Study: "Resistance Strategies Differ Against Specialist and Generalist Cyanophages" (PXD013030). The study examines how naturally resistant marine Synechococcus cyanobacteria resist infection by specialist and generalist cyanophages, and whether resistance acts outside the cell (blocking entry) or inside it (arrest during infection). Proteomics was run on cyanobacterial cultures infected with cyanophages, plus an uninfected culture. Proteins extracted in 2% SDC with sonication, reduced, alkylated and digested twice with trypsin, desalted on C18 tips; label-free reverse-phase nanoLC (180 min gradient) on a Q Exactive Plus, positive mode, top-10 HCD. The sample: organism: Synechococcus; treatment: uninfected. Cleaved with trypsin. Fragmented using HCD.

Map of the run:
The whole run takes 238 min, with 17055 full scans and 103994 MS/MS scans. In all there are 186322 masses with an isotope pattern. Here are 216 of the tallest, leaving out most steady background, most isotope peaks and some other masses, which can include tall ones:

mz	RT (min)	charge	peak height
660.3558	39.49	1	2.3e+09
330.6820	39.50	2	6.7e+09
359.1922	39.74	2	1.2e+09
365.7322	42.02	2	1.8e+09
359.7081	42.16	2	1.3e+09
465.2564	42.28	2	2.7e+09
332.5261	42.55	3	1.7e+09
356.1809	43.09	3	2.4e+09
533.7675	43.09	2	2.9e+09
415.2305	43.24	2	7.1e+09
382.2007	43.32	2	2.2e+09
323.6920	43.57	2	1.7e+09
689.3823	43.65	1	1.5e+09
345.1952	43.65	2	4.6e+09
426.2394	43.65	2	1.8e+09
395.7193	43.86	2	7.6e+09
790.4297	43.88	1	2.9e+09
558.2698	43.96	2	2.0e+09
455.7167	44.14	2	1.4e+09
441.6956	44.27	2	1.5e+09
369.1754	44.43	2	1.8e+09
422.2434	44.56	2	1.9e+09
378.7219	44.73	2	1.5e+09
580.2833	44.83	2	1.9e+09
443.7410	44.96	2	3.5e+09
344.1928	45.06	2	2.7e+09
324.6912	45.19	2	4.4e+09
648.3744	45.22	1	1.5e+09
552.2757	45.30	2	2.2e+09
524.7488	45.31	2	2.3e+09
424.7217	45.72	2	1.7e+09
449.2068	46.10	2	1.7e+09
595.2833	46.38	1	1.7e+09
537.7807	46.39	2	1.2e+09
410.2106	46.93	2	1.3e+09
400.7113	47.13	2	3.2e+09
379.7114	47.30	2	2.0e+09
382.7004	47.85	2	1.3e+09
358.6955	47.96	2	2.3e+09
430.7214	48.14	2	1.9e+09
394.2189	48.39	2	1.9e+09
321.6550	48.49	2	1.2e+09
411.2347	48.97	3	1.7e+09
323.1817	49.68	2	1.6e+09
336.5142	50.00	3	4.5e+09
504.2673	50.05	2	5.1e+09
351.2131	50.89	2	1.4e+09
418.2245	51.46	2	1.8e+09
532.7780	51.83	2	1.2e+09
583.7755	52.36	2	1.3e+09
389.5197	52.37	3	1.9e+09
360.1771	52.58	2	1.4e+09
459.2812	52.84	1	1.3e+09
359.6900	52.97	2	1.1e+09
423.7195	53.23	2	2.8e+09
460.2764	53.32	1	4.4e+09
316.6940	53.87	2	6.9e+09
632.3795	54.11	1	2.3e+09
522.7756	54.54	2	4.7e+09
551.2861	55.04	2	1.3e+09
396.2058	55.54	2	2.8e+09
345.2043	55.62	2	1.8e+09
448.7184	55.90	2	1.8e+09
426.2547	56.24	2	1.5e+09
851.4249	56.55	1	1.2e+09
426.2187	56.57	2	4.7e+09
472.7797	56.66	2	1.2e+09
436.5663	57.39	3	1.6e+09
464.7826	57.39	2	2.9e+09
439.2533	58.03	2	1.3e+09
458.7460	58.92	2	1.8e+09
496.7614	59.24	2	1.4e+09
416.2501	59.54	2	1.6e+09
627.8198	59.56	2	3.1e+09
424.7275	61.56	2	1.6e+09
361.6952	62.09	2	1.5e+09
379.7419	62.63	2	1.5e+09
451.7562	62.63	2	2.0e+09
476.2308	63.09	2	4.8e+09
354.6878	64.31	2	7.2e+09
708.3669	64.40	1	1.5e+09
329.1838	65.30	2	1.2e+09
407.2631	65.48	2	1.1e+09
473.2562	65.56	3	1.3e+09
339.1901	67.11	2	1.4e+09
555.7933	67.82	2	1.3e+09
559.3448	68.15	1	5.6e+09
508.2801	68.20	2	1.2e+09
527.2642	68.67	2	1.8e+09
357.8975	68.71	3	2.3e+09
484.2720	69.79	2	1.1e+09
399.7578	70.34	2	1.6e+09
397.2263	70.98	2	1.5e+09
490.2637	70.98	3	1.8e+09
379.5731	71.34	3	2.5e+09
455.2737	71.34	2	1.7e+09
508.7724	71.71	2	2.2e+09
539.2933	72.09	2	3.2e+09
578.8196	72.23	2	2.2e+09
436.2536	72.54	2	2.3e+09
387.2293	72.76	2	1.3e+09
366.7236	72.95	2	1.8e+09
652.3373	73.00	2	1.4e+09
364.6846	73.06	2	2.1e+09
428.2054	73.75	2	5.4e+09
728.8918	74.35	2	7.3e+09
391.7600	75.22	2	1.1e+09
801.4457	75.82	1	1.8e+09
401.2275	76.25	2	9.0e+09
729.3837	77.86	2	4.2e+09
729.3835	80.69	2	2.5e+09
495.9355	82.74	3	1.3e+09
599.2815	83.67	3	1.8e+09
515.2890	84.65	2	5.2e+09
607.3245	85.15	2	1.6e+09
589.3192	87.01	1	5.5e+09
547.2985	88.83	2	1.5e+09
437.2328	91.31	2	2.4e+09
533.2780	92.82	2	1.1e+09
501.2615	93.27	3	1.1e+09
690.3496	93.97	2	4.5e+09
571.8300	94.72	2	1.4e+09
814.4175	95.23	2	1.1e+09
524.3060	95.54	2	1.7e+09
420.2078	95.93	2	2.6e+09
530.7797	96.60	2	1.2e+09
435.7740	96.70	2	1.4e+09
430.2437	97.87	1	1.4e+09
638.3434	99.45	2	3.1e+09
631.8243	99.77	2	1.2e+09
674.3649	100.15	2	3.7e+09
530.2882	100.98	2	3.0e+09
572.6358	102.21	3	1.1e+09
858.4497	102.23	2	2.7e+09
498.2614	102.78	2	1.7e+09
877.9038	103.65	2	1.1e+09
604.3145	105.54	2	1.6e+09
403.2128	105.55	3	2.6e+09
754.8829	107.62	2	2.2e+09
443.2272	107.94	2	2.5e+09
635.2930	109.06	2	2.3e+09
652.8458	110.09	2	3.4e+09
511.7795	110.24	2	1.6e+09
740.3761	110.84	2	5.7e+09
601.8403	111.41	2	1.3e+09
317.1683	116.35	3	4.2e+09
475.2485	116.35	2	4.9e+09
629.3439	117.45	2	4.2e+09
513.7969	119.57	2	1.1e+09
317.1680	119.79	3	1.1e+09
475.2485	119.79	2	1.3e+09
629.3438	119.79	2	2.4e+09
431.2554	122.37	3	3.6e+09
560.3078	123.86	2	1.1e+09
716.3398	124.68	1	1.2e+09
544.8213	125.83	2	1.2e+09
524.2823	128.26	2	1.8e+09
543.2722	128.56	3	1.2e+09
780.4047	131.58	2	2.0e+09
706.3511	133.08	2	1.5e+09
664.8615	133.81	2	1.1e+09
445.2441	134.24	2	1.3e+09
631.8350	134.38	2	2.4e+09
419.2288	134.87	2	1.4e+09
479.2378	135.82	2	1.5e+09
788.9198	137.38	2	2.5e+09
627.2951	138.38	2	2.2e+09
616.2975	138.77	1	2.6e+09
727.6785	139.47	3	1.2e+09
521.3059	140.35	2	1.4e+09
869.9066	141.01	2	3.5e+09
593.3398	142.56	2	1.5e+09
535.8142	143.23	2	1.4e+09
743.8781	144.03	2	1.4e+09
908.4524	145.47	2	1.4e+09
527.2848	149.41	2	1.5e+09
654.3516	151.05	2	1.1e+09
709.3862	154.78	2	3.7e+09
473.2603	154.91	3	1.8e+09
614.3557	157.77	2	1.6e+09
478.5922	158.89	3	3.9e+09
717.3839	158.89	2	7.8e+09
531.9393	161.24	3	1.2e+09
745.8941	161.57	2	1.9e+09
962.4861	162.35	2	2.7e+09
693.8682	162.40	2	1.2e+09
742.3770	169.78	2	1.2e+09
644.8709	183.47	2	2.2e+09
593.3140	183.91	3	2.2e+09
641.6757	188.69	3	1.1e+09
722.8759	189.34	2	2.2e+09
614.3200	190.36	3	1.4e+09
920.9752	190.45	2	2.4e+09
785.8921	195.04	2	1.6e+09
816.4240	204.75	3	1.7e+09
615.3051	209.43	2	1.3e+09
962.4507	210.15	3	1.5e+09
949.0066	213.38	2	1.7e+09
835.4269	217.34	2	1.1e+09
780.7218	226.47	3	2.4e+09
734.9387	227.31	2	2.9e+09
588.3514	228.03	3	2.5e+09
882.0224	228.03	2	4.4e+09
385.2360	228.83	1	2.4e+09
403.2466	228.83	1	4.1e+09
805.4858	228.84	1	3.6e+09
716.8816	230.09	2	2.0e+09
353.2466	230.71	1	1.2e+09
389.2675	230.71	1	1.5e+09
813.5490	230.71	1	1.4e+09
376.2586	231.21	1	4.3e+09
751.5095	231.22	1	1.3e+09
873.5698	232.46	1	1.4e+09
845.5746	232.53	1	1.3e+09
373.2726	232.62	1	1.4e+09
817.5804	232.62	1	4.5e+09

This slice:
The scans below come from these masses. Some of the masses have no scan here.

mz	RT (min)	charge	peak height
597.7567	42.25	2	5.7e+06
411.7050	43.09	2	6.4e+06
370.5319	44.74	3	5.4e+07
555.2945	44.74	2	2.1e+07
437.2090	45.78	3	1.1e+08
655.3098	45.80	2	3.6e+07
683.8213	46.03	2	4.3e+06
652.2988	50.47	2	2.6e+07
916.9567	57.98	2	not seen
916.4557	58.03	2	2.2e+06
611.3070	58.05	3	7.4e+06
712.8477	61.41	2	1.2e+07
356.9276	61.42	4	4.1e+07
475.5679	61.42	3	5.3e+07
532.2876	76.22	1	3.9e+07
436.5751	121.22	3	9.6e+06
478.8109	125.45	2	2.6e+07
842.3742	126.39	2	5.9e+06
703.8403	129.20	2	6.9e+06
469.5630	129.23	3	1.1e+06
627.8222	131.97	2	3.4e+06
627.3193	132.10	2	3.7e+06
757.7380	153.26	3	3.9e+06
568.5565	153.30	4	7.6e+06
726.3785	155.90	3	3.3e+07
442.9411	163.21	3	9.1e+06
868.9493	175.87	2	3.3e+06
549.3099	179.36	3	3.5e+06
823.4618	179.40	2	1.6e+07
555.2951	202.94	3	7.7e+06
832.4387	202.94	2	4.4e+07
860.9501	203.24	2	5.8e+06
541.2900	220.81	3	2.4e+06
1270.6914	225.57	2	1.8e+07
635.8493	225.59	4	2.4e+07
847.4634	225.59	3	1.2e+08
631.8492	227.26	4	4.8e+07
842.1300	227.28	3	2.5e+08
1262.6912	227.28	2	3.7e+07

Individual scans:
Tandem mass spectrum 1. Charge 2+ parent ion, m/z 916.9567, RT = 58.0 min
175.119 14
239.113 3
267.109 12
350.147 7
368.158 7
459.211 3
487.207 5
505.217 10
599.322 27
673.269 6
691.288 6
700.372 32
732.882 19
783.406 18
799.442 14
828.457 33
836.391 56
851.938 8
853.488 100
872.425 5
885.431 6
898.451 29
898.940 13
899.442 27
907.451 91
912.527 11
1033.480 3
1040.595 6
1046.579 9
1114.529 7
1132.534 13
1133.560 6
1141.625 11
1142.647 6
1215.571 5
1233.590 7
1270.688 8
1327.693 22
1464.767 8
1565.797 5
Fragment annotation:
y1 +R: 175.119
y5: 599.322
y6 +T: 700.372
y7 +V: 799.442
y8 +L: 912.527
y9 +Q: 1040.595
y10 +T: 1141.625
y11 +E: 1270.688
y12 +G: 1327.693
y13 +H: 1464.767
y13 2+: 732.882
y14 +T: 1565.797
y14 2+: 783.406
y15 2+ +H: 851.938
b2 +EH: 267.109
b3 +T: 368.158
b4 +H: 505.217
b6 +GE: 691.288
b9 +TQL: 1033.480
b10 +V: 1132.534
b11 +T: 1233.590
b3-H2O: 350.147
b4-H2O: 487.207
b6-H2O: 673.269
b10-H2O: 1114.529
b11-H2O: 1215.571
a2: 239.113
precursor-H2O 2+: 907.451
Candidates:
1) EHTHGETQLVTPQQAR selected as M+1 [confident, 99%]

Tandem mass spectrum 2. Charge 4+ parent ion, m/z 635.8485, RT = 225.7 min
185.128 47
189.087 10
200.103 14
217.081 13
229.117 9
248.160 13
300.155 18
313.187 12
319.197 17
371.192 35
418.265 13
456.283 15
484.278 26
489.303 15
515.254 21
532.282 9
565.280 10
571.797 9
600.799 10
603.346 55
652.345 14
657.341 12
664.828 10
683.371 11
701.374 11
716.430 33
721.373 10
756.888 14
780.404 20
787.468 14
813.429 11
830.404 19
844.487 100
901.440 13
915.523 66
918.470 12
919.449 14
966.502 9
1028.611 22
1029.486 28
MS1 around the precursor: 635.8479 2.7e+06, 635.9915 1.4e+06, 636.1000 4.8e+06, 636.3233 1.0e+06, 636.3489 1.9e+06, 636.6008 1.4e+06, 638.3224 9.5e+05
Fragment annotation:
y2 +TK: 248.160
y3 +A: 319.197
y4 +V: 418.265
y5 +A: 489.303
y6 +N: 603.346
y7 +I: 716.430
y8 +A: 787.468
y9 +G: 844.487
y10 +A: 915.523
y11 +I: 1028.611
b2 +AI: 185.128
b4 +AD: 371.192
b5 +L: 484.278
b12 2+: 657.341
b14 2+ +AQ: 756.888
b15 2+ +I: 813.429
a5: 456.283
AQ internal: 200.103
DL internal: 229.117
IAD internal: 300.155
PSK internal: 313.187
PSKEQL internal: 683.371
Candidates:
1) AIADLPSKEQLM[+15.9949]AQIAGAINAVATK [confident, 98%]

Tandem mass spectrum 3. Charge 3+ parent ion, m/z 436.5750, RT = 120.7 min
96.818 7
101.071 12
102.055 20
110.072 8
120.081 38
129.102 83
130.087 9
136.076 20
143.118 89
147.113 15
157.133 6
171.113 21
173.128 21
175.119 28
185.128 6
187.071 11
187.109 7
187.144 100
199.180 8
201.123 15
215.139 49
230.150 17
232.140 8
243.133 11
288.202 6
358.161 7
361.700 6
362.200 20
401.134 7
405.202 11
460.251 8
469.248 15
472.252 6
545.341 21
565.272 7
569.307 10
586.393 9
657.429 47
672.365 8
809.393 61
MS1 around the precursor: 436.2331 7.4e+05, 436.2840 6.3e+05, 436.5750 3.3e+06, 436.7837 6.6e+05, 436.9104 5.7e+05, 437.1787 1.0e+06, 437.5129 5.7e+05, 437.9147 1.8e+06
Fragment annotation:
y1 +R: 175.119
y2 +G: 232.140
y5 +GFE: 565.272
y7 +PF: 809.393
y7 2+: 405.202
y8 2+ +K: 469.248
y10 2+ +VT: 569.307
b2 +GI: 171.113
a2: 143.118
imm. E: 102.055
imm. F: 120.081
Candidates:
1) GIVTKPFGFEGR [confident, 99%]

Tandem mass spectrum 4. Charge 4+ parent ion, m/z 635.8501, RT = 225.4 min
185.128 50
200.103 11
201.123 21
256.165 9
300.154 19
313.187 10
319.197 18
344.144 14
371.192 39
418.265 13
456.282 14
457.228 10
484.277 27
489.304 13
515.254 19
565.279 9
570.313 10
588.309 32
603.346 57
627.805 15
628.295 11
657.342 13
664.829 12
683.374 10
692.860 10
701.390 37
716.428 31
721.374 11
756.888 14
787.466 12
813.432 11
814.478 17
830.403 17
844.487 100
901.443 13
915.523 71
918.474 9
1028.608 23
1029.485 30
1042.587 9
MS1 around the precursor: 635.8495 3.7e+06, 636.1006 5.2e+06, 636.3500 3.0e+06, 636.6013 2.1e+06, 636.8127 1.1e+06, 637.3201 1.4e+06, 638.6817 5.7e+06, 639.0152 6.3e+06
The same precursor as scan 2 and at about the same time. Recurring here: scan 2's y4, y5, y6, y7, y8, y9, y10 and y11.
Fragment annotation:
y3 +ATK: 319.197
y4 +V: 418.265
y5 +A: 489.304
y6 +N: 603.346
y7 +I: 716.428
y8 +A: 787.466
y9 +G: 844.487
y10 +A: 915.523
y11 +I: 1028.608
b2 +AI: 185.128
b3 +A: 256.165
b4 +D: 371.192
b5 +L: 484.277
b12 2+: 657.342
b13 2+ +A: 692.860
b14 2+ +Q: 756.888
b15 2+ +I: 813.432
y4-NH3 2+: 201.123
a5: 456.282
AQ internal: 200.103
IAD internal: 300.154
PSK internal: 313.187
PSKEQL internal: 683.374
Candidates:
1) AIADLPSKEQLM[+15.9949]AQIAGAINAVATK [confident, 99%]

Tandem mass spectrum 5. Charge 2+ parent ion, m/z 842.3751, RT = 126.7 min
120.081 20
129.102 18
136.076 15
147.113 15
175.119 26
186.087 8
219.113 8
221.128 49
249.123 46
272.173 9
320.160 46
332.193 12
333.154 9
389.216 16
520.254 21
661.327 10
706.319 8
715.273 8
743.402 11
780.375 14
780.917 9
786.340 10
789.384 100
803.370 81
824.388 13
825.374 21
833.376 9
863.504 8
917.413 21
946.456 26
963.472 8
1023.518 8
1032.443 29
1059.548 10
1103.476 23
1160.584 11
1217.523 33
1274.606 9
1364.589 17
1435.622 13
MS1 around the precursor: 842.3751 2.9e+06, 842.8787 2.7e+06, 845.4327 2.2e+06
Fragment annotation:
y1 +K: 147.113
y3 +NQ: 389.216
y4 +M: 520.254
y6 +GE: 706.319
y7 +P: 803.370
y8 +N: 917.413
y9 +D: 1032.443
y10 +A: 1103.476
y11 +N: 1217.523
y12 +F: 1364.589
y13 +A: 1435.622
b2 +TF: 249.123
b3 +A: 320.160
y1-H2O: 129.102
y7-NH3: 786.340
a2: 221.128
precursor-H2O 2+: 833.376
NA internal: 186.087
FA internal: 219.113
AFN internal: 333.154
imm. F: 120.081
Candidates:
1) TFAFNADNPGEMNQK [confident, 99%]

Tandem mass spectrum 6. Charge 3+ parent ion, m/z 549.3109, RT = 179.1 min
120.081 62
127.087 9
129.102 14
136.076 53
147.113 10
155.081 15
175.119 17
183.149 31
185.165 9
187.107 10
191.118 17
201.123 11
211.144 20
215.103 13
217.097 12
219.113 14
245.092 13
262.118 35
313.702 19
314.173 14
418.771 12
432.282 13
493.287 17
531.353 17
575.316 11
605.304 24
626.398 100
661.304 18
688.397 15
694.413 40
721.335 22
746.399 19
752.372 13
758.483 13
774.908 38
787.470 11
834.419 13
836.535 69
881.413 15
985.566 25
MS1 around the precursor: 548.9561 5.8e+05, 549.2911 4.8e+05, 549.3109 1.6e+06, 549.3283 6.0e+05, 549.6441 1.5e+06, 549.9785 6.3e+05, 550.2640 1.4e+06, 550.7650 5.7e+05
Fragment annotation:
y1 +K: 147.113
y4 +TLA: 432.282
y5 +V: 531.353
y6 +Y: 694.413
b2 +VD: 215.103
b3 +V: 314.173
y1-H2O: 129.102
y2-NH3: 201.123
a2: 187.107
imm. Y: 136.076
Candidates:
1) VDVISGPGNIYVTLAK [probable, 90%]

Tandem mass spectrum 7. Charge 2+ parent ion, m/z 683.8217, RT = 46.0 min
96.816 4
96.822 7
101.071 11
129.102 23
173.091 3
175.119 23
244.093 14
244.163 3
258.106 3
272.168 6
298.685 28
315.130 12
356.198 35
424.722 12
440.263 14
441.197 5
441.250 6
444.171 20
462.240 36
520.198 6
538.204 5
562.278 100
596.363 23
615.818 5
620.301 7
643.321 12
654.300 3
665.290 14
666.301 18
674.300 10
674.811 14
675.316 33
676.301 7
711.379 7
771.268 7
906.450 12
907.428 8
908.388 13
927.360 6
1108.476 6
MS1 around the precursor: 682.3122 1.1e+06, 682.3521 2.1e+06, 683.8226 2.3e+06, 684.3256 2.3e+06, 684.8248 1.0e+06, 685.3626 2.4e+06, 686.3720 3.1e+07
Fragment annotation:
y1 +R: 175.119
y2 +P: 272.168
y4 +PA: 440.263
y5 +R: 596.363
y6 +D: 711.379
y6 2+: 356.198
y8 2+ +PD: 462.240
y10 2+ +AE: 562.278
b2 +[+57.0215]-AD: 244.093
b3 +A: 315.130
b4 +E: 444.171
b7 +PDD: 771.268
y8-NH3: 906.450
a1: 101.071
precursor-H2O 2+: 674.811
precursor-NH3 2+: 675.316
Candidates:
1) [+57.0215]-ADAEPDDRPAPR [likely, 70%]
2) AD[+57.0215]AEPDDRPAPR [unlikely, 5%]
3) something else [unlikely, 25%]
Positional isomers that this scan does not fully resolve.

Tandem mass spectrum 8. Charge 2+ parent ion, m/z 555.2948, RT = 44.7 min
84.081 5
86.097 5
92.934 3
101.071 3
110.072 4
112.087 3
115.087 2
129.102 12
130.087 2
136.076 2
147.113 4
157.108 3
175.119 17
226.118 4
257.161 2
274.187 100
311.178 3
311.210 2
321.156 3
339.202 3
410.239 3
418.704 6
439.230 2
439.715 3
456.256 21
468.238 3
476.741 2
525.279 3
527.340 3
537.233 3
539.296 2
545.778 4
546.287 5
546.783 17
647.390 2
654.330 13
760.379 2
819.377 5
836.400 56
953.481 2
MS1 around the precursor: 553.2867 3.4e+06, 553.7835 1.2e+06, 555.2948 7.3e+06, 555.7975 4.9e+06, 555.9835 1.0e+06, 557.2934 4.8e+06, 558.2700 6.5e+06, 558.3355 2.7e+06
Fragment annotation:
y1 +R: 175.119
y2 +V: 274.187
y6: 654.330
y9 +ALD: 953.481
b4: 456.256
b8: 836.400
b8 2+: 418.704
b9 2+ +V: 468.238
y1-H2O: 157.108
y2-NH3: 257.161
b4-NH3: 439.230
b8-NH3: 819.377
precursor-H2O 2+: 546.287
precursor-NH3 2+: 546.783
imm. L/I: 86.097
imm. H: 110.072
imm. R-NH3: 112.087
Candidates:
1) RALDAGHDVR [probable, 90%]

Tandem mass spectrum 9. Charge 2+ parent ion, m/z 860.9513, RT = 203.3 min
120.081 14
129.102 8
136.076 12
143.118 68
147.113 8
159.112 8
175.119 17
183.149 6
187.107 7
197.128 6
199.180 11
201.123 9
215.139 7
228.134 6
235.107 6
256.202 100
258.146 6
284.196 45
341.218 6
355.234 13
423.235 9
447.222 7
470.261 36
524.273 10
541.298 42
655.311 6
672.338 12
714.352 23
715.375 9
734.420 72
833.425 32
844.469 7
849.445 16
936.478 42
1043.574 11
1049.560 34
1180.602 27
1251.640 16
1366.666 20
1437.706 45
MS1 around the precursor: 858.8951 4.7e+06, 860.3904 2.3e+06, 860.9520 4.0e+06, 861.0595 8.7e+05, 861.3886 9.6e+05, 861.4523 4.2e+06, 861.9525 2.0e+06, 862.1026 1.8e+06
Fragment annotation:
y1 +R: 175.119
y3 +FT: 423.235
y6 +PTL: 734.420
y7 +D: 849.445
y8 +S: 936.478
y9 +L: 1049.560
y10 +M: 1180.602
y11 +A: 1251.640
y12 +D: 1366.666
y13 +A: 1437.706
b2 +[+57.0215]-LL: 284.196
b3 +A: 355.234
b4 +D: 470.261
b5 +A: 541.298
b6 +M: 672.338
a1: 143.118
a2: 256.202
TL-H2O internal: 197.128
LS internal: 201.123
TL internal: 215.139
imm. F: 120.081
Candidates:
1) [+57.0215]-LLADAMLSDPTLFTR [likely, 65%]
2) something else [unlikely, 35%]

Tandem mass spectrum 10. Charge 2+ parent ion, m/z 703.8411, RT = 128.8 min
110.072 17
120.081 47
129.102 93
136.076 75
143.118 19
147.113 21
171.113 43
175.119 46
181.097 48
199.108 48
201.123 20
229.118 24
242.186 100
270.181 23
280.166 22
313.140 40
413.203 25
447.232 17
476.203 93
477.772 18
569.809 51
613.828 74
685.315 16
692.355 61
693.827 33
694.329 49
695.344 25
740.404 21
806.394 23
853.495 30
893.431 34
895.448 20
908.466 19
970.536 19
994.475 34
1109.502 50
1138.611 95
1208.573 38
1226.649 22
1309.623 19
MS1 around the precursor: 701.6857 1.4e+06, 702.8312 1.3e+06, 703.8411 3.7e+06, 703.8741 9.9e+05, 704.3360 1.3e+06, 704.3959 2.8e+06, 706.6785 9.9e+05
Fragment annotation:
y1 +R: 175.119
y5: 692.355
y6 +N: 806.394
y7 +S: 893.431
y8 +T: 994.475
y9 +D: 1109.502
y10 +V: 1208.573
y11 +T: 1309.623
b2 +PT: 199.108
b4 +VD: 413.203
b2-H2O: 181.097
b3-H2O: 280.166
a2: 171.113
a3: 270.181
imm. F: 120.081
Candidates:
1) PTVDTSNPFIC[+57.0215]R [confident, 99%]

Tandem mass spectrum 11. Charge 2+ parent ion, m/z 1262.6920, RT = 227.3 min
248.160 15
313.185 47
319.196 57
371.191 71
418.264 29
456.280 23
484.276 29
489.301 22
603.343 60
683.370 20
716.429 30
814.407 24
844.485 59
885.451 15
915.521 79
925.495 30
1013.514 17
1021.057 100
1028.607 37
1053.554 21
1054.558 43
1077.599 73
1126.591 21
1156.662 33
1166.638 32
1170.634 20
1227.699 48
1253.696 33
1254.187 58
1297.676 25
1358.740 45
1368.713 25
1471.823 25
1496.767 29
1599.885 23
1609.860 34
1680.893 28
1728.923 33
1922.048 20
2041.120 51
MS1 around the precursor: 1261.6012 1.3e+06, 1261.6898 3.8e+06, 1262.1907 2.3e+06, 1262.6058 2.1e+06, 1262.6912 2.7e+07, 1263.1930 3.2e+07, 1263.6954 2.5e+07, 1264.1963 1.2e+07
Relative to scan 2, the neutral mass is about 16.00 Da lighter. The peaks in common include that scan's y3, y4, y5, y6, y7, y9, y10 and y11.
Fragment annotation:
y2 +TK: 248.160
y3 +A: 319.196
y4 +V: 418.264
y5 +A: 489.301
y6 +N: 603.343
y7 +I: 716.429
y9 +GA: 844.485
y10 +A: 915.521
y11 +I: 1028.607
y12 +Q: 1156.662
y13 +A: 1227.699
y14 +M: 1358.740
y15 +L: 1471.823
y16 +Q: 1599.885
y17 +E: 1728.923
y20 +PSK: 2041.120
y20 2+: 1021.057
y21 2+ +L: 1077.599
y23 2+ +AD: 1170.634
b4: 371.191
b5 +L: 484.276
b9: 925.495
b10 +Q: 1053.554
b11 +L: 1166.638
b12 +M: 1297.676
b13 +A: 1368.713
b14 +Q: 1496.767
b15 +I: 1609.860
b16 +A: 1680.893
b19 +GAI: 1922.048
y22-NH3 2+: 1126.591
a5: 456.280
PSK internal: 313.185
PSKEQL internal: 683.370
Candidates:
1) AIADLPSKEQLMAQIAGAINAVATK [confident, 99%]

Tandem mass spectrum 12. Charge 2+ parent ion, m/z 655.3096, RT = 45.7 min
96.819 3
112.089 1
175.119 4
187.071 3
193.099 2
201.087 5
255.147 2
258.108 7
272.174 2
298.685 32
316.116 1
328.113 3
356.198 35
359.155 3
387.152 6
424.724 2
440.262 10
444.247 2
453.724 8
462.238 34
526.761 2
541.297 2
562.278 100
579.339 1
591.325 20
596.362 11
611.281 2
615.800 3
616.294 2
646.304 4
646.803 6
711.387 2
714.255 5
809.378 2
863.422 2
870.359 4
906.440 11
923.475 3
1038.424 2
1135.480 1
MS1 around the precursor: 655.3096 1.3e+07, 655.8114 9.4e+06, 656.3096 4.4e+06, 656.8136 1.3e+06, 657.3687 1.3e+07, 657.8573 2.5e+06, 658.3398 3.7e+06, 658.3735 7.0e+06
Fragment annotation:
y1 +R: 175.119
y2 +P: 272.174
y4 +PA: 440.262
y5 +R: 596.362
y6 +D: 711.387
y6 2+: 356.198
y8 +PD: 923.475
y8 2+: 462.238
y9 2+ +E: 526.761
y10 2+ +A: 562.278
b2 +AD: 187.071
b3 +A: 258.108
b4 +E: 387.152
b7 +PDD: 714.255
b8 +R: 870.359
y2-NH3: 255.147
y5-NH3: 579.339
y8-NH3: 906.440
y8-NH3 2+: 453.724
y11-NH3 2+: 611.281
a4: 359.155
precursor-H2O 2+: 646.304
precursor-NH3 2+: 646.803
AE internal: 201.087
DAE internal: 316.116
PDD internal: 328.113
Candidates:
1) ADAEPDDRPAPR [confident, 99%]

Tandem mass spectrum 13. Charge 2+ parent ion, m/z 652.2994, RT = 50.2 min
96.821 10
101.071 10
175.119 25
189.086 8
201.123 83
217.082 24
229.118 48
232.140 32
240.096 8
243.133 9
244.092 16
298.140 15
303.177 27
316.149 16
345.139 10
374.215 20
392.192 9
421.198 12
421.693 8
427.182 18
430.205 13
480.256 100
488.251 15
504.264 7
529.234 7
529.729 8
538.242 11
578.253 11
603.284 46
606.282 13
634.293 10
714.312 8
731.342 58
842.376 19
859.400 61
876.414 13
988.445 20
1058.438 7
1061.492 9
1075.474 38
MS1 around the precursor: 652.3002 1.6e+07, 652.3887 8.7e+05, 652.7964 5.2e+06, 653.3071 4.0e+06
Fragment annotation:
y1 +R: 175.119
y2 +G: 232.140
y3 +A: 303.177
y4 +A: 374.215
y6 +DN: 603.284
y7 +Q: 731.342
y8 +Q: 859.400
y8 2+: 430.205
y9 +E: 988.445
y10 +S: 1075.474
y10 2+: 538.242
b2 +DL: 229.118
b3 +S: 316.149
y7-NH3: 714.312
y8-NH3: 842.376
y8-H2O 2+: 421.198
y8-NH3 2+: 421.693
y10-H2O 2+: 529.234
y10-NH3 2+: 529.729
b3-H2O: 298.140
b4-H2O: 427.182
a2: 201.123
SE-CO internal: 189.086
SE internal: 217.082
QD internal: 244.092
SEQ internal: 345.139
imm. Q: 101.071
Candidates:
1) DLSEQQDNAAGR [confident, 99%]

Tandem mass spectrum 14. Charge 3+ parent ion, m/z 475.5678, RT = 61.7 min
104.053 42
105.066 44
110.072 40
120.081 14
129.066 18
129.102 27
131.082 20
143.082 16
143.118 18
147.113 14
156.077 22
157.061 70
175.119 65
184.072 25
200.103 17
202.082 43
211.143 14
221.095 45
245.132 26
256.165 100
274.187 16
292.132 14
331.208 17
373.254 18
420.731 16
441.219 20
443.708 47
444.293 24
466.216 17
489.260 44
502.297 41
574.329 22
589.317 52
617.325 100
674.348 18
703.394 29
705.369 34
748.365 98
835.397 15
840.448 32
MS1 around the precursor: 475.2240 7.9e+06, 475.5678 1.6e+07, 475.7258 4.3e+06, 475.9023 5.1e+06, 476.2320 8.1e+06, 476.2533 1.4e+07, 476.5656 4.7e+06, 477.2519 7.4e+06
Fragment annotation:
y1 +R: 175.119
y2 +V: 274.187
y3 +G: 331.208
y4 +L: 444.293
y6 +C[+57.0215]V: 703.394
y7 +H: 840.448
y7 2+: 420.731
y8 2+ +H: 489.260
y10 2+ +SI: 589.317
imm. H: 110.072
Candidates:
1) SC[+57.0215]SIHHC[+57.0215]VLGVR [confident, 99%]

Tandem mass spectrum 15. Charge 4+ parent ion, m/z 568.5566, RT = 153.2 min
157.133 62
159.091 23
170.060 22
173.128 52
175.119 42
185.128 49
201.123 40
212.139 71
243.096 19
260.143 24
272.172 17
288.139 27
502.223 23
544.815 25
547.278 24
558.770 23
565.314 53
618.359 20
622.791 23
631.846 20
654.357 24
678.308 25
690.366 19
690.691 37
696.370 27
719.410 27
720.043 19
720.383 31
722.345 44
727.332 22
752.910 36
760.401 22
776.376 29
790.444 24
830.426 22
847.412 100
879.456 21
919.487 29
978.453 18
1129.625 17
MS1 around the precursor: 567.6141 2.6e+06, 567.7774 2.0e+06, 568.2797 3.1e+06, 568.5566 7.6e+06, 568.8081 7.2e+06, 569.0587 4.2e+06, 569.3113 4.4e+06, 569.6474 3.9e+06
Fragment annotation:
y1 +R: 175.119
y5: 618.359
y6 +T: 719.410
y7 +A: 790.444
y8 +E: 919.487
y10 +PL: 1129.625
y10 2+: 565.314
y18 3+: 696.370
y19 3+ +A: 720.043
b2 +LA: 185.128
a2: 157.133
y19 3+ M+1: 720.383
Candidates:
1) LAQNMLDKVEPLEATSLKDR [probable, 90%]

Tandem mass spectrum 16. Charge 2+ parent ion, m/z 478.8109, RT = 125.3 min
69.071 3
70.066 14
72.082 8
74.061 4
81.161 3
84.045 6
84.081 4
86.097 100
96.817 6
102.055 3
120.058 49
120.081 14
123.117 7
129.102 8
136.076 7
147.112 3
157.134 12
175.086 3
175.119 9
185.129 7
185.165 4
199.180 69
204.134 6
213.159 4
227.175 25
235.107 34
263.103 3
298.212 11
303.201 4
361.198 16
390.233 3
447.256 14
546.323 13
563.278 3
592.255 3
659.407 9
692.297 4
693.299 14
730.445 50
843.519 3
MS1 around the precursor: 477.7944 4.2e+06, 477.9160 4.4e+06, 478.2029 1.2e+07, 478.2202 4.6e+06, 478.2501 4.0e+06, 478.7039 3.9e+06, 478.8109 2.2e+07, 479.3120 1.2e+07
Fragment annotation:
y1 +K: 147.112
y2 +G: 204.134
y3 +V: 303.201
y4 +S: 390.233
y5 +G: 447.256
y6 +V: 546.323
y7 +L: 659.407
y8 +A: 730.445
b2 +LI: 227.175
b3 +A: 298.212
y1-H2O: 129.102
a2: 199.180
IA-CO internal: 157.134
IA internal: 185.129
LV-CO internal: 185.165
LV internal: 213.159
imm. V: 72.082
imm. K-NH3: 84.081
imm. L/I: 86.097
Candidates:
1) LIALVGSVGK [confident, 99%]

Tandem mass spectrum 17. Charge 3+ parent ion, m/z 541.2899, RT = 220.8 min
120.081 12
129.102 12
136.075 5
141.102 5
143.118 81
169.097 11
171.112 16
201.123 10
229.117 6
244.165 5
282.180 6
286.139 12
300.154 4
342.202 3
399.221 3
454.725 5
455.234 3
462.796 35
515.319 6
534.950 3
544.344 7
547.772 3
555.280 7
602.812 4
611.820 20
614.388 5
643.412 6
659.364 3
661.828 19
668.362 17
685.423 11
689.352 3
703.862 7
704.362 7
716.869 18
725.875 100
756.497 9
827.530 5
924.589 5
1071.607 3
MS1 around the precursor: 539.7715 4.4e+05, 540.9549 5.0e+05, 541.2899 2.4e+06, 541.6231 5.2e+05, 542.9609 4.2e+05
Fragment annotation: no assignments
Candidates: no reliable match

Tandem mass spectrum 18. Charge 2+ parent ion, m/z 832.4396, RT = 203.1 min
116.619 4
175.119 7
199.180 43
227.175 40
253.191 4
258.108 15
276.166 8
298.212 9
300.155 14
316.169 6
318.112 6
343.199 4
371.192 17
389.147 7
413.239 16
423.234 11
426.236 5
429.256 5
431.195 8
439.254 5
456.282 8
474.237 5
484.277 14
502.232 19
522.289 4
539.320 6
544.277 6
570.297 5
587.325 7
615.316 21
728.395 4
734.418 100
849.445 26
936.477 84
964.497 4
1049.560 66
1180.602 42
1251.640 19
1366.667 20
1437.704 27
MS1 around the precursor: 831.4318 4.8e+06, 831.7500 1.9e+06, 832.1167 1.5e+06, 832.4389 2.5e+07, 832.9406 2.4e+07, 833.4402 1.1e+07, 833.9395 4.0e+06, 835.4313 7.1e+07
Fragment annotation:
y1 +R: 175.119
y2 +T: 276.166
y3 +F: 423.234
y6 +PTL: 734.418
y7 +D: 849.445
y8 +S: 936.477
y9 +L: 1049.560
y10 +M: 1180.602
y11 +A: 1251.640
y12 +D: 1366.667
y13 +A: 1437.704
b2 +LL: 227.175
b3 +A: 298.212
b4 +D: 413.239
b5 +A: 484.277
b6 +M: 615.316
b7 +L: 728.395
a2: 199.180
a5: 456.282
a6: 587.325
ADA internal: 258.108
LAD internal: 300.155
AML internal: 316.169
DAM internal: 318.112
LADA internal: 371.192
ADAM internal: 389.147
DAML internal: 431.195
Candidates:
1) LLADAMLSDPTLFTR [confident, 99%]

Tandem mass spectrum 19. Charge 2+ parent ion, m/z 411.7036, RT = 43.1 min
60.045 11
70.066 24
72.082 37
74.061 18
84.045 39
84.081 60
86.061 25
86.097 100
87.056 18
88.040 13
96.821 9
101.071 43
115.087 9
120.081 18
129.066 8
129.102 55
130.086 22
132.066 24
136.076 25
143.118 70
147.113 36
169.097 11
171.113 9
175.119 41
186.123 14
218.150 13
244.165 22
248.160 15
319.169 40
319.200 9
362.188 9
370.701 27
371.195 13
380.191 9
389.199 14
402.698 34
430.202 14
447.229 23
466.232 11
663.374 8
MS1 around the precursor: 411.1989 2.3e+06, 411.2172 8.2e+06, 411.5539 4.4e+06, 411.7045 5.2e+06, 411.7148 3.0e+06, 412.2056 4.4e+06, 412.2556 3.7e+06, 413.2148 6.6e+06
Fragment annotation:
y1 +K: 147.113
y2 +A: 218.150
y3 +T: 319.200
y4 +M[+15.9949]: 466.232
y1-H2O: 129.102
y1-NH3: 130.086
a1: 101.071
precursor-H2O 2+: 402.698
imm. T: 74.061
imm. Q-NH3: 84.045
imm. K-NH3: 84.081
imm. L/I: 86.097
imm. D: 88.040
Candidates:
1) QDLM[+15.9949]TAK [confident, 99%]

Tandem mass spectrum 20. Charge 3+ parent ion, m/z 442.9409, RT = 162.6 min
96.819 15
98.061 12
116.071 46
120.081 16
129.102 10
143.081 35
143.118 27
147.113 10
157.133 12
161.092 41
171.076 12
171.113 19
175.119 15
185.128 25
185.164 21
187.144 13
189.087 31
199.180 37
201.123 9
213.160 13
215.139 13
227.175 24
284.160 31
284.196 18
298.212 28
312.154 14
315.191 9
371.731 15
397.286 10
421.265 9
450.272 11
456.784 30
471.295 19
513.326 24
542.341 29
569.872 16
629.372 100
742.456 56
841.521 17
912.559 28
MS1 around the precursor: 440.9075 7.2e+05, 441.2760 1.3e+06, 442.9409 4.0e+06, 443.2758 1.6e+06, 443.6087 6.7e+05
Fragment annotation:
y1 +K: 147.113
y5: 542.341
y6 +S: 629.372
y6 2+: 315.191
y7 +L: 742.456
y7 2+: 371.731
y8 +V: 841.521
y8 2+: 421.265
y9 +A: 912.559
y9 2+: 456.784
y10 2+ +I: 513.326
y11 2+ +L: 569.872
b2 +ST: 189.087
y1-H2O: 129.102
b2-H2O: 171.076
b3-H2O: 284.160
a2: 161.092
AA internal: 143.081
AV-CO internal: 143.118
IA-CO internal: 157.133
AV internal: 171.113
IA internal: 185.128
VL-CO internal: 185.164
TL-CO internal: 187.144
LI-CO internal: 199.180
LS internal: 201.123
VL internal: 213.160
TL internal: 215.139
LI internal: 227.175
IAV internal: 284.196
LIA internal: 298.212
Candidates:
1) STLIAVLSAARPK [confident, 99%]

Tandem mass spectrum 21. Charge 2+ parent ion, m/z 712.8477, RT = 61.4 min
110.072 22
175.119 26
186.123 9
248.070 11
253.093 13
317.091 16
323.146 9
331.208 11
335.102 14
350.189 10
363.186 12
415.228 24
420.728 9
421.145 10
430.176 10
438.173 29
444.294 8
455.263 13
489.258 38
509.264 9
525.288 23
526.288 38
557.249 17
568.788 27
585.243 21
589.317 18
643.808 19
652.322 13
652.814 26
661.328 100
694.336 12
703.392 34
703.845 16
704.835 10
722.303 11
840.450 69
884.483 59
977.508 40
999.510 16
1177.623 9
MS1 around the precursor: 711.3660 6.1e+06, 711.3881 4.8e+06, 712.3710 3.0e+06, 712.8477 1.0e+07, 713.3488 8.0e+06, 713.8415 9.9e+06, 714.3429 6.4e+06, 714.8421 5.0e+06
Same neutral mass as scan 14, at another charge and at about the same time. The peaks in common include that scan's y1, y3, y4, y6, y7, y7 2+, y8 2+ and y10 2+.
Fragment annotation:
y1 +R: 175.119
y3 +GV: 331.208
y4 +L: 444.294
y6 +C[+57.0215]V: 703.392
y7 +H: 840.450
y7 2+: 420.728
y8 +H: 977.508
y8 2+: 489.258
y10 +SI: 1177.623
y10 2+: 589.317
b2 +SC[+57.0215]: 248.070
b3 +S: 335.102
b5 +IH: 585.243
b6 +H: 722.303
b3-H2O: 317.091
b4-H2O: 430.176
a5: 557.249
precursor-H2O 2+: 703.845
imm. H: 110.072
Candidates:
1) SC[+57.0215]SIHHC[+57.0215]VLGVR [confident, 99%]

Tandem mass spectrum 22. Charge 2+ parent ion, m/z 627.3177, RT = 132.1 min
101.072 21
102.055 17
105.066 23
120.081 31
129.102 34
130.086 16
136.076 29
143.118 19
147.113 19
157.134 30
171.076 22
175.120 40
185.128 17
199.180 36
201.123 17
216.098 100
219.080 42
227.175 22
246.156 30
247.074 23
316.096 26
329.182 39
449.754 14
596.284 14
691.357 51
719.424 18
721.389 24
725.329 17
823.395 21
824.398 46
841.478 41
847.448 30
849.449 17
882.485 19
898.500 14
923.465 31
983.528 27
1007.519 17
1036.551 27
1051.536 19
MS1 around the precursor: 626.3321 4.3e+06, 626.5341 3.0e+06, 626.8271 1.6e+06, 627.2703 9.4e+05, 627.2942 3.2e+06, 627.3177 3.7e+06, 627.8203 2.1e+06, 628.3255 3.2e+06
Fragment annotation:
y1 +R: 175.120
y6: 691.357
y8 +GV: 847.448
y10 +GF: 1051.536
imm. F: 120.081
Candidates:
1) TTGFGVGLSVC[+57.0215]R [probable, 90%]

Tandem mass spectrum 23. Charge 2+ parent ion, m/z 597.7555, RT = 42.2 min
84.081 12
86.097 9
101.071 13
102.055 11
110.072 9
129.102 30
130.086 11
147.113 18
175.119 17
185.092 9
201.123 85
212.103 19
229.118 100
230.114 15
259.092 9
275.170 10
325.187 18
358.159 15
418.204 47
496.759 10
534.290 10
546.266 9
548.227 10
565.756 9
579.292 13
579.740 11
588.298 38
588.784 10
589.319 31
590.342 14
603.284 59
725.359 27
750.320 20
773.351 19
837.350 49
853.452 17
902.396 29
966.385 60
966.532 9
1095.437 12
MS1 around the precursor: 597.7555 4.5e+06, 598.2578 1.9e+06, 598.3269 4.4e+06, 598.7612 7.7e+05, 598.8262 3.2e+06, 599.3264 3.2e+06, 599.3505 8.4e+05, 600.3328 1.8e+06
Fragment annotation:
y1 +R: 175.119
y4 +GGE: 418.204
y5 +Q: 546.266
y6 +G: 603.284
y7 +M[+15.9949]: 750.320
y8 +S: 837.350
y10 +EE: 1095.437
y10 2+: 548.227
b2 +VE: 229.118
b3 +E: 358.159
y8-CH4SO: 773.351
y9-CH4SO: 902.396
a2: 201.123
precursor-CH4SO 2+: 565.756
EE internal: 259.092
imm. Q: 101.071
imm. E: 102.055
Candidates:
1) VEESM[+15.9949]GQGGER [confident, 99%]

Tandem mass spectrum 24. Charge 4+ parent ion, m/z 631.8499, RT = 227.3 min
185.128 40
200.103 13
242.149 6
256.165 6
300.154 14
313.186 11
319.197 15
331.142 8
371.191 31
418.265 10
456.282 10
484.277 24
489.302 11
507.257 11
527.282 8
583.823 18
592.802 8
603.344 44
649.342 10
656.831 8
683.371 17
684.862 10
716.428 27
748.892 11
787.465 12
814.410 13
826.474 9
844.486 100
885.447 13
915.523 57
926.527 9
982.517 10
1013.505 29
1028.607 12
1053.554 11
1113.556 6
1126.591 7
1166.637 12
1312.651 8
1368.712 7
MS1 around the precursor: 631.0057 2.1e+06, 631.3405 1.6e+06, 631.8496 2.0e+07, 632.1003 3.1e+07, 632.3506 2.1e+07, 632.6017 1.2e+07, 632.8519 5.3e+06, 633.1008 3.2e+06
The same neutral mass as scan 11, at another charge and at about the same time. Recurring here: scan 11's y3, y4, y5, y6, y7, y9, y10 and y11.
Fragment annotation:
y3 +ATK: 319.197
y4 +V: 418.265
y5 +A: 489.302
y6 +N: 603.344
y7 +I: 716.428
y8 +A: 787.465
y9 +G: 844.486
y10 +A: 915.523
y11 +I: 1028.607
b2 +AI: 185.128
b3 +A: 256.165
b4 +D: 371.191
b5 +L: 484.277
b10: 1053.554
b10 2+: 527.282
b11 +L: 1166.637
b11 2+: 583.823
b12 2+ +M: 649.342
b13 +A: 1368.712
b13 2+: 684.862
b14 2+ +Q: 748.892
y9-H2O: 826.474
y22-NH3 2+: 1126.591
a5: 456.282
AQ internal: 200.103
QL internal: 242.149
IAD internal: 300.154
PSK internal: 313.186
MAQ internal: 331.142
PSKEQL internal: 683.371
Candidates:
1) AIADLPSKEQLMAQIAGAINAVATK [confident, 99%]

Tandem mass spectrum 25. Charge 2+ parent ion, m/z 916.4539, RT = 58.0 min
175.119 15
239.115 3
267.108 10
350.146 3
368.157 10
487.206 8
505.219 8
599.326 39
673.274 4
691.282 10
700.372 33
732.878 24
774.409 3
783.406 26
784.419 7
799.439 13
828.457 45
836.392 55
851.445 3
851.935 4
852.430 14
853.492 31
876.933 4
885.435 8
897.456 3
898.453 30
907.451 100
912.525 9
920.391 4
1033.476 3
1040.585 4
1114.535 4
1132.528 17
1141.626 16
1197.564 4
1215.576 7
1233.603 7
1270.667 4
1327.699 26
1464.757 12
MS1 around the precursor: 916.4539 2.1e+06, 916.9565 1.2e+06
Fragment annotation:
y1 +R: 175.119
y5: 599.326
y6 +T: 700.372
y7 +V: 799.439
y8 +L: 912.525
y9 +Q: 1040.585
y10 +T: 1141.626
y11 +E: 1270.667
y12 +G: 1327.699
y13 +H: 1464.757
y13 2+: 732.878
y14 2+ +T: 783.406
y15 2+ +H: 851.935
b2 +EH: 267.108
b3 +T: 368.157
b4 +H: 505.219
b6 +GE: 691.282
b8 +TQ: 920.391
b9 +L: 1033.476
b10 +V: 1132.528
b11 +T: 1233.603
y14-H2O 2+: 774.409
b3-H2O: 350.146
b4-H2O: 487.206
b6-H2O: 673.274
b10-H2O: 1114.535
b11-H2O: 1215.576
a2: 239.115
precursor-H2O 2+: 907.451
Candidates:
1) EHTHGETQLVTPQQAR [confident, 99%]

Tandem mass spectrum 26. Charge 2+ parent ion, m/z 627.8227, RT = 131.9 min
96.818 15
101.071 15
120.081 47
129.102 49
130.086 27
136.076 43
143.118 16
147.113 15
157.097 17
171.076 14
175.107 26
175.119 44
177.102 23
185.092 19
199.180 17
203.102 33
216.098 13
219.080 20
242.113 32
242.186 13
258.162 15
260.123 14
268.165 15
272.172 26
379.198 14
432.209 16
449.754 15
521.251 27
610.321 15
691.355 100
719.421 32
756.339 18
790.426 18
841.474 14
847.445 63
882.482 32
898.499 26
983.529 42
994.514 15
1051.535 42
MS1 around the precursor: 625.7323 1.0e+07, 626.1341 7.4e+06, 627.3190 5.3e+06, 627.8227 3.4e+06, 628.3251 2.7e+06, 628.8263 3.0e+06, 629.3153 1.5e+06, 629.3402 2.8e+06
Fragment annotation:
y1 +R: 175.119
y4 +SVC[+57.0215]: 521.251
y6 +GL: 691.355
y7 +V: 790.426
y8 +G: 847.445
y9 +F: 994.514
y10 +G: 1051.535
b2 +TT: 203.102
b3 +G: 260.123
b2-H2O: 185.092
b3-H2O: 242.113
a2: 175.107
GV-CO internal: 129.102
GV internal: 157.097
imm. F: 120.081
Candidates:
1) TTGFGVGLSVC[+57.0215]R selected as M+1 [confident, 99%]

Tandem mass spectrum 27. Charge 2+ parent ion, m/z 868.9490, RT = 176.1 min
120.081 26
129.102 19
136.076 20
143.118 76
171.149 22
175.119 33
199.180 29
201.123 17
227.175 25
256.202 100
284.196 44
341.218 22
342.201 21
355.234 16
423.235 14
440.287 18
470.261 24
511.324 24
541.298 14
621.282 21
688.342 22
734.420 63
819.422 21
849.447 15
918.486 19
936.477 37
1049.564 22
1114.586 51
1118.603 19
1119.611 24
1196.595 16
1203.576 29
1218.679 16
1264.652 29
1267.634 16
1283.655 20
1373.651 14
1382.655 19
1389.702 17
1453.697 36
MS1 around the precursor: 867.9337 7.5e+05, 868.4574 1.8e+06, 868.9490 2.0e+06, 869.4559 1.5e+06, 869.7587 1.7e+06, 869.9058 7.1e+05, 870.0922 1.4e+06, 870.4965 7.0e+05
Against scan 18, the neutral mass is about 73.02 Da heavier. Shared peaks include scan 18's y1, y3, y6, y7, y8 and y9.
Fragment annotation:
y1 +R: 175.119
y3 +FT: 423.235
y6 +PTL: 734.420
y7 +D: 849.447
y8 +S: 936.477
y9 +L: 1049.564
y10 +M[+15.9949]: 1196.595
y11 +A: 1267.634
y12 +D: 1382.655
y13 +A: 1453.697
b2 +[+57.0215]-LL: 284.196
b3 +A: 355.234
b4 +D: 470.261
b5 +A: 541.298
y13-CH4SO: 1389.702
a1: 143.118
a2: 256.202
LS internal: 201.123
imm. F: 120.081
Candidates:
1) [+57.0215]-LLADAM[+15.9949]LSDPTLFTR [possible, 60%]
2) something else [possible, 40%]

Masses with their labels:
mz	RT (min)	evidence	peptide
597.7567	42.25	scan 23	VEESM[+15.9949]GQGGER
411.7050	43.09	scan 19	QDLM[+15.9949]TAK
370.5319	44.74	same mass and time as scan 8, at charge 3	RALDAGHDVR
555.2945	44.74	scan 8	RALDAGHDVR
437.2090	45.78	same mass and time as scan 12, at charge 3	ADAEPDDRPAPR
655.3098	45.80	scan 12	ADAEPDDRPAPR
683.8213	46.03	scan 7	[+57.0215]-ADAEPDDRPAPR (uncertain)
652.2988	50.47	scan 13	DLSEQQDNAAGR
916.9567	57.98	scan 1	EHTHGETQLVTPQQAR selected as M+1
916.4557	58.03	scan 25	EHTHGETQLVTPQQAR
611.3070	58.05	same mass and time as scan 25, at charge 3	EHTHGETQLVTPQQAR
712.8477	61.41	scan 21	SC[+57.0215]SIHHC[+57.0215]VLGVR
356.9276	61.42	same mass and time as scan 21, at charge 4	SC[+57.0215]SIHHC[+57.0215]VLGVR
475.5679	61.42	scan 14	SC[+57.0215]SIHHC[+57.0215]VLGVR
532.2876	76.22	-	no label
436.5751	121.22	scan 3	GIVTKPFGFEGR
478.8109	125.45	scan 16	LIALVGSVGK
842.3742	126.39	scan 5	TFAFNADNPGEMNQK
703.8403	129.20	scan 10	PTVDTSNPFIC[+57.0215]R
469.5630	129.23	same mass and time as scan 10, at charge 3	PTVDTSNPFIC[+57.0215]R
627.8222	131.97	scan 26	TTGFGVGLSVC[+57.0215]R selected as M+1
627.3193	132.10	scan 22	TTGFGVGLSVC[+57.0215]R
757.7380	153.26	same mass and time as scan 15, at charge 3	LAQNMLDKVEPLEATSLKDR
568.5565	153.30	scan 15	LAQNMLDKVEPLEATSLKDR
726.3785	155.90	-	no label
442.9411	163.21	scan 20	STLIAVLSAARPK
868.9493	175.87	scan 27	[+57.0215]-LLADAM[+15.9949]LSDPTLFTR (uncertain)
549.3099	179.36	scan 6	VDVISGPGNIYVTLAK
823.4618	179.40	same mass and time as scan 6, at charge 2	VDVISGPGNIYVTLAK
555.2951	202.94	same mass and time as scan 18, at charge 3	LLADAMLSDPTLFTR
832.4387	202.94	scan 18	LLADAMLSDPTLFTR
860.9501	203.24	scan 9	[+57.0215]-LLADAMLSDPTLFTR (uncertain)
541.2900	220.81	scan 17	no label
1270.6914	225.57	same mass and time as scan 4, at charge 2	AIADLPSKEQLM[+15.9949]AQIAGAINAVATK
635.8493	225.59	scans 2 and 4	AIADLPSKEQLM[+15.9949]AQIAGAINAVATK
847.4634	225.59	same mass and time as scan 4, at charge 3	AIADLPSKEQLM[+15.9949]AQIAGAINAVATK
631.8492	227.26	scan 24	AIADLPSKEQLMAQIAGAINAVATK
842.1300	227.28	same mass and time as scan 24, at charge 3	AIADLPSKEQLMAQIAGAINAVATK
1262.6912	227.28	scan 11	AIADLPSKEQLMAQIAGAINAVATK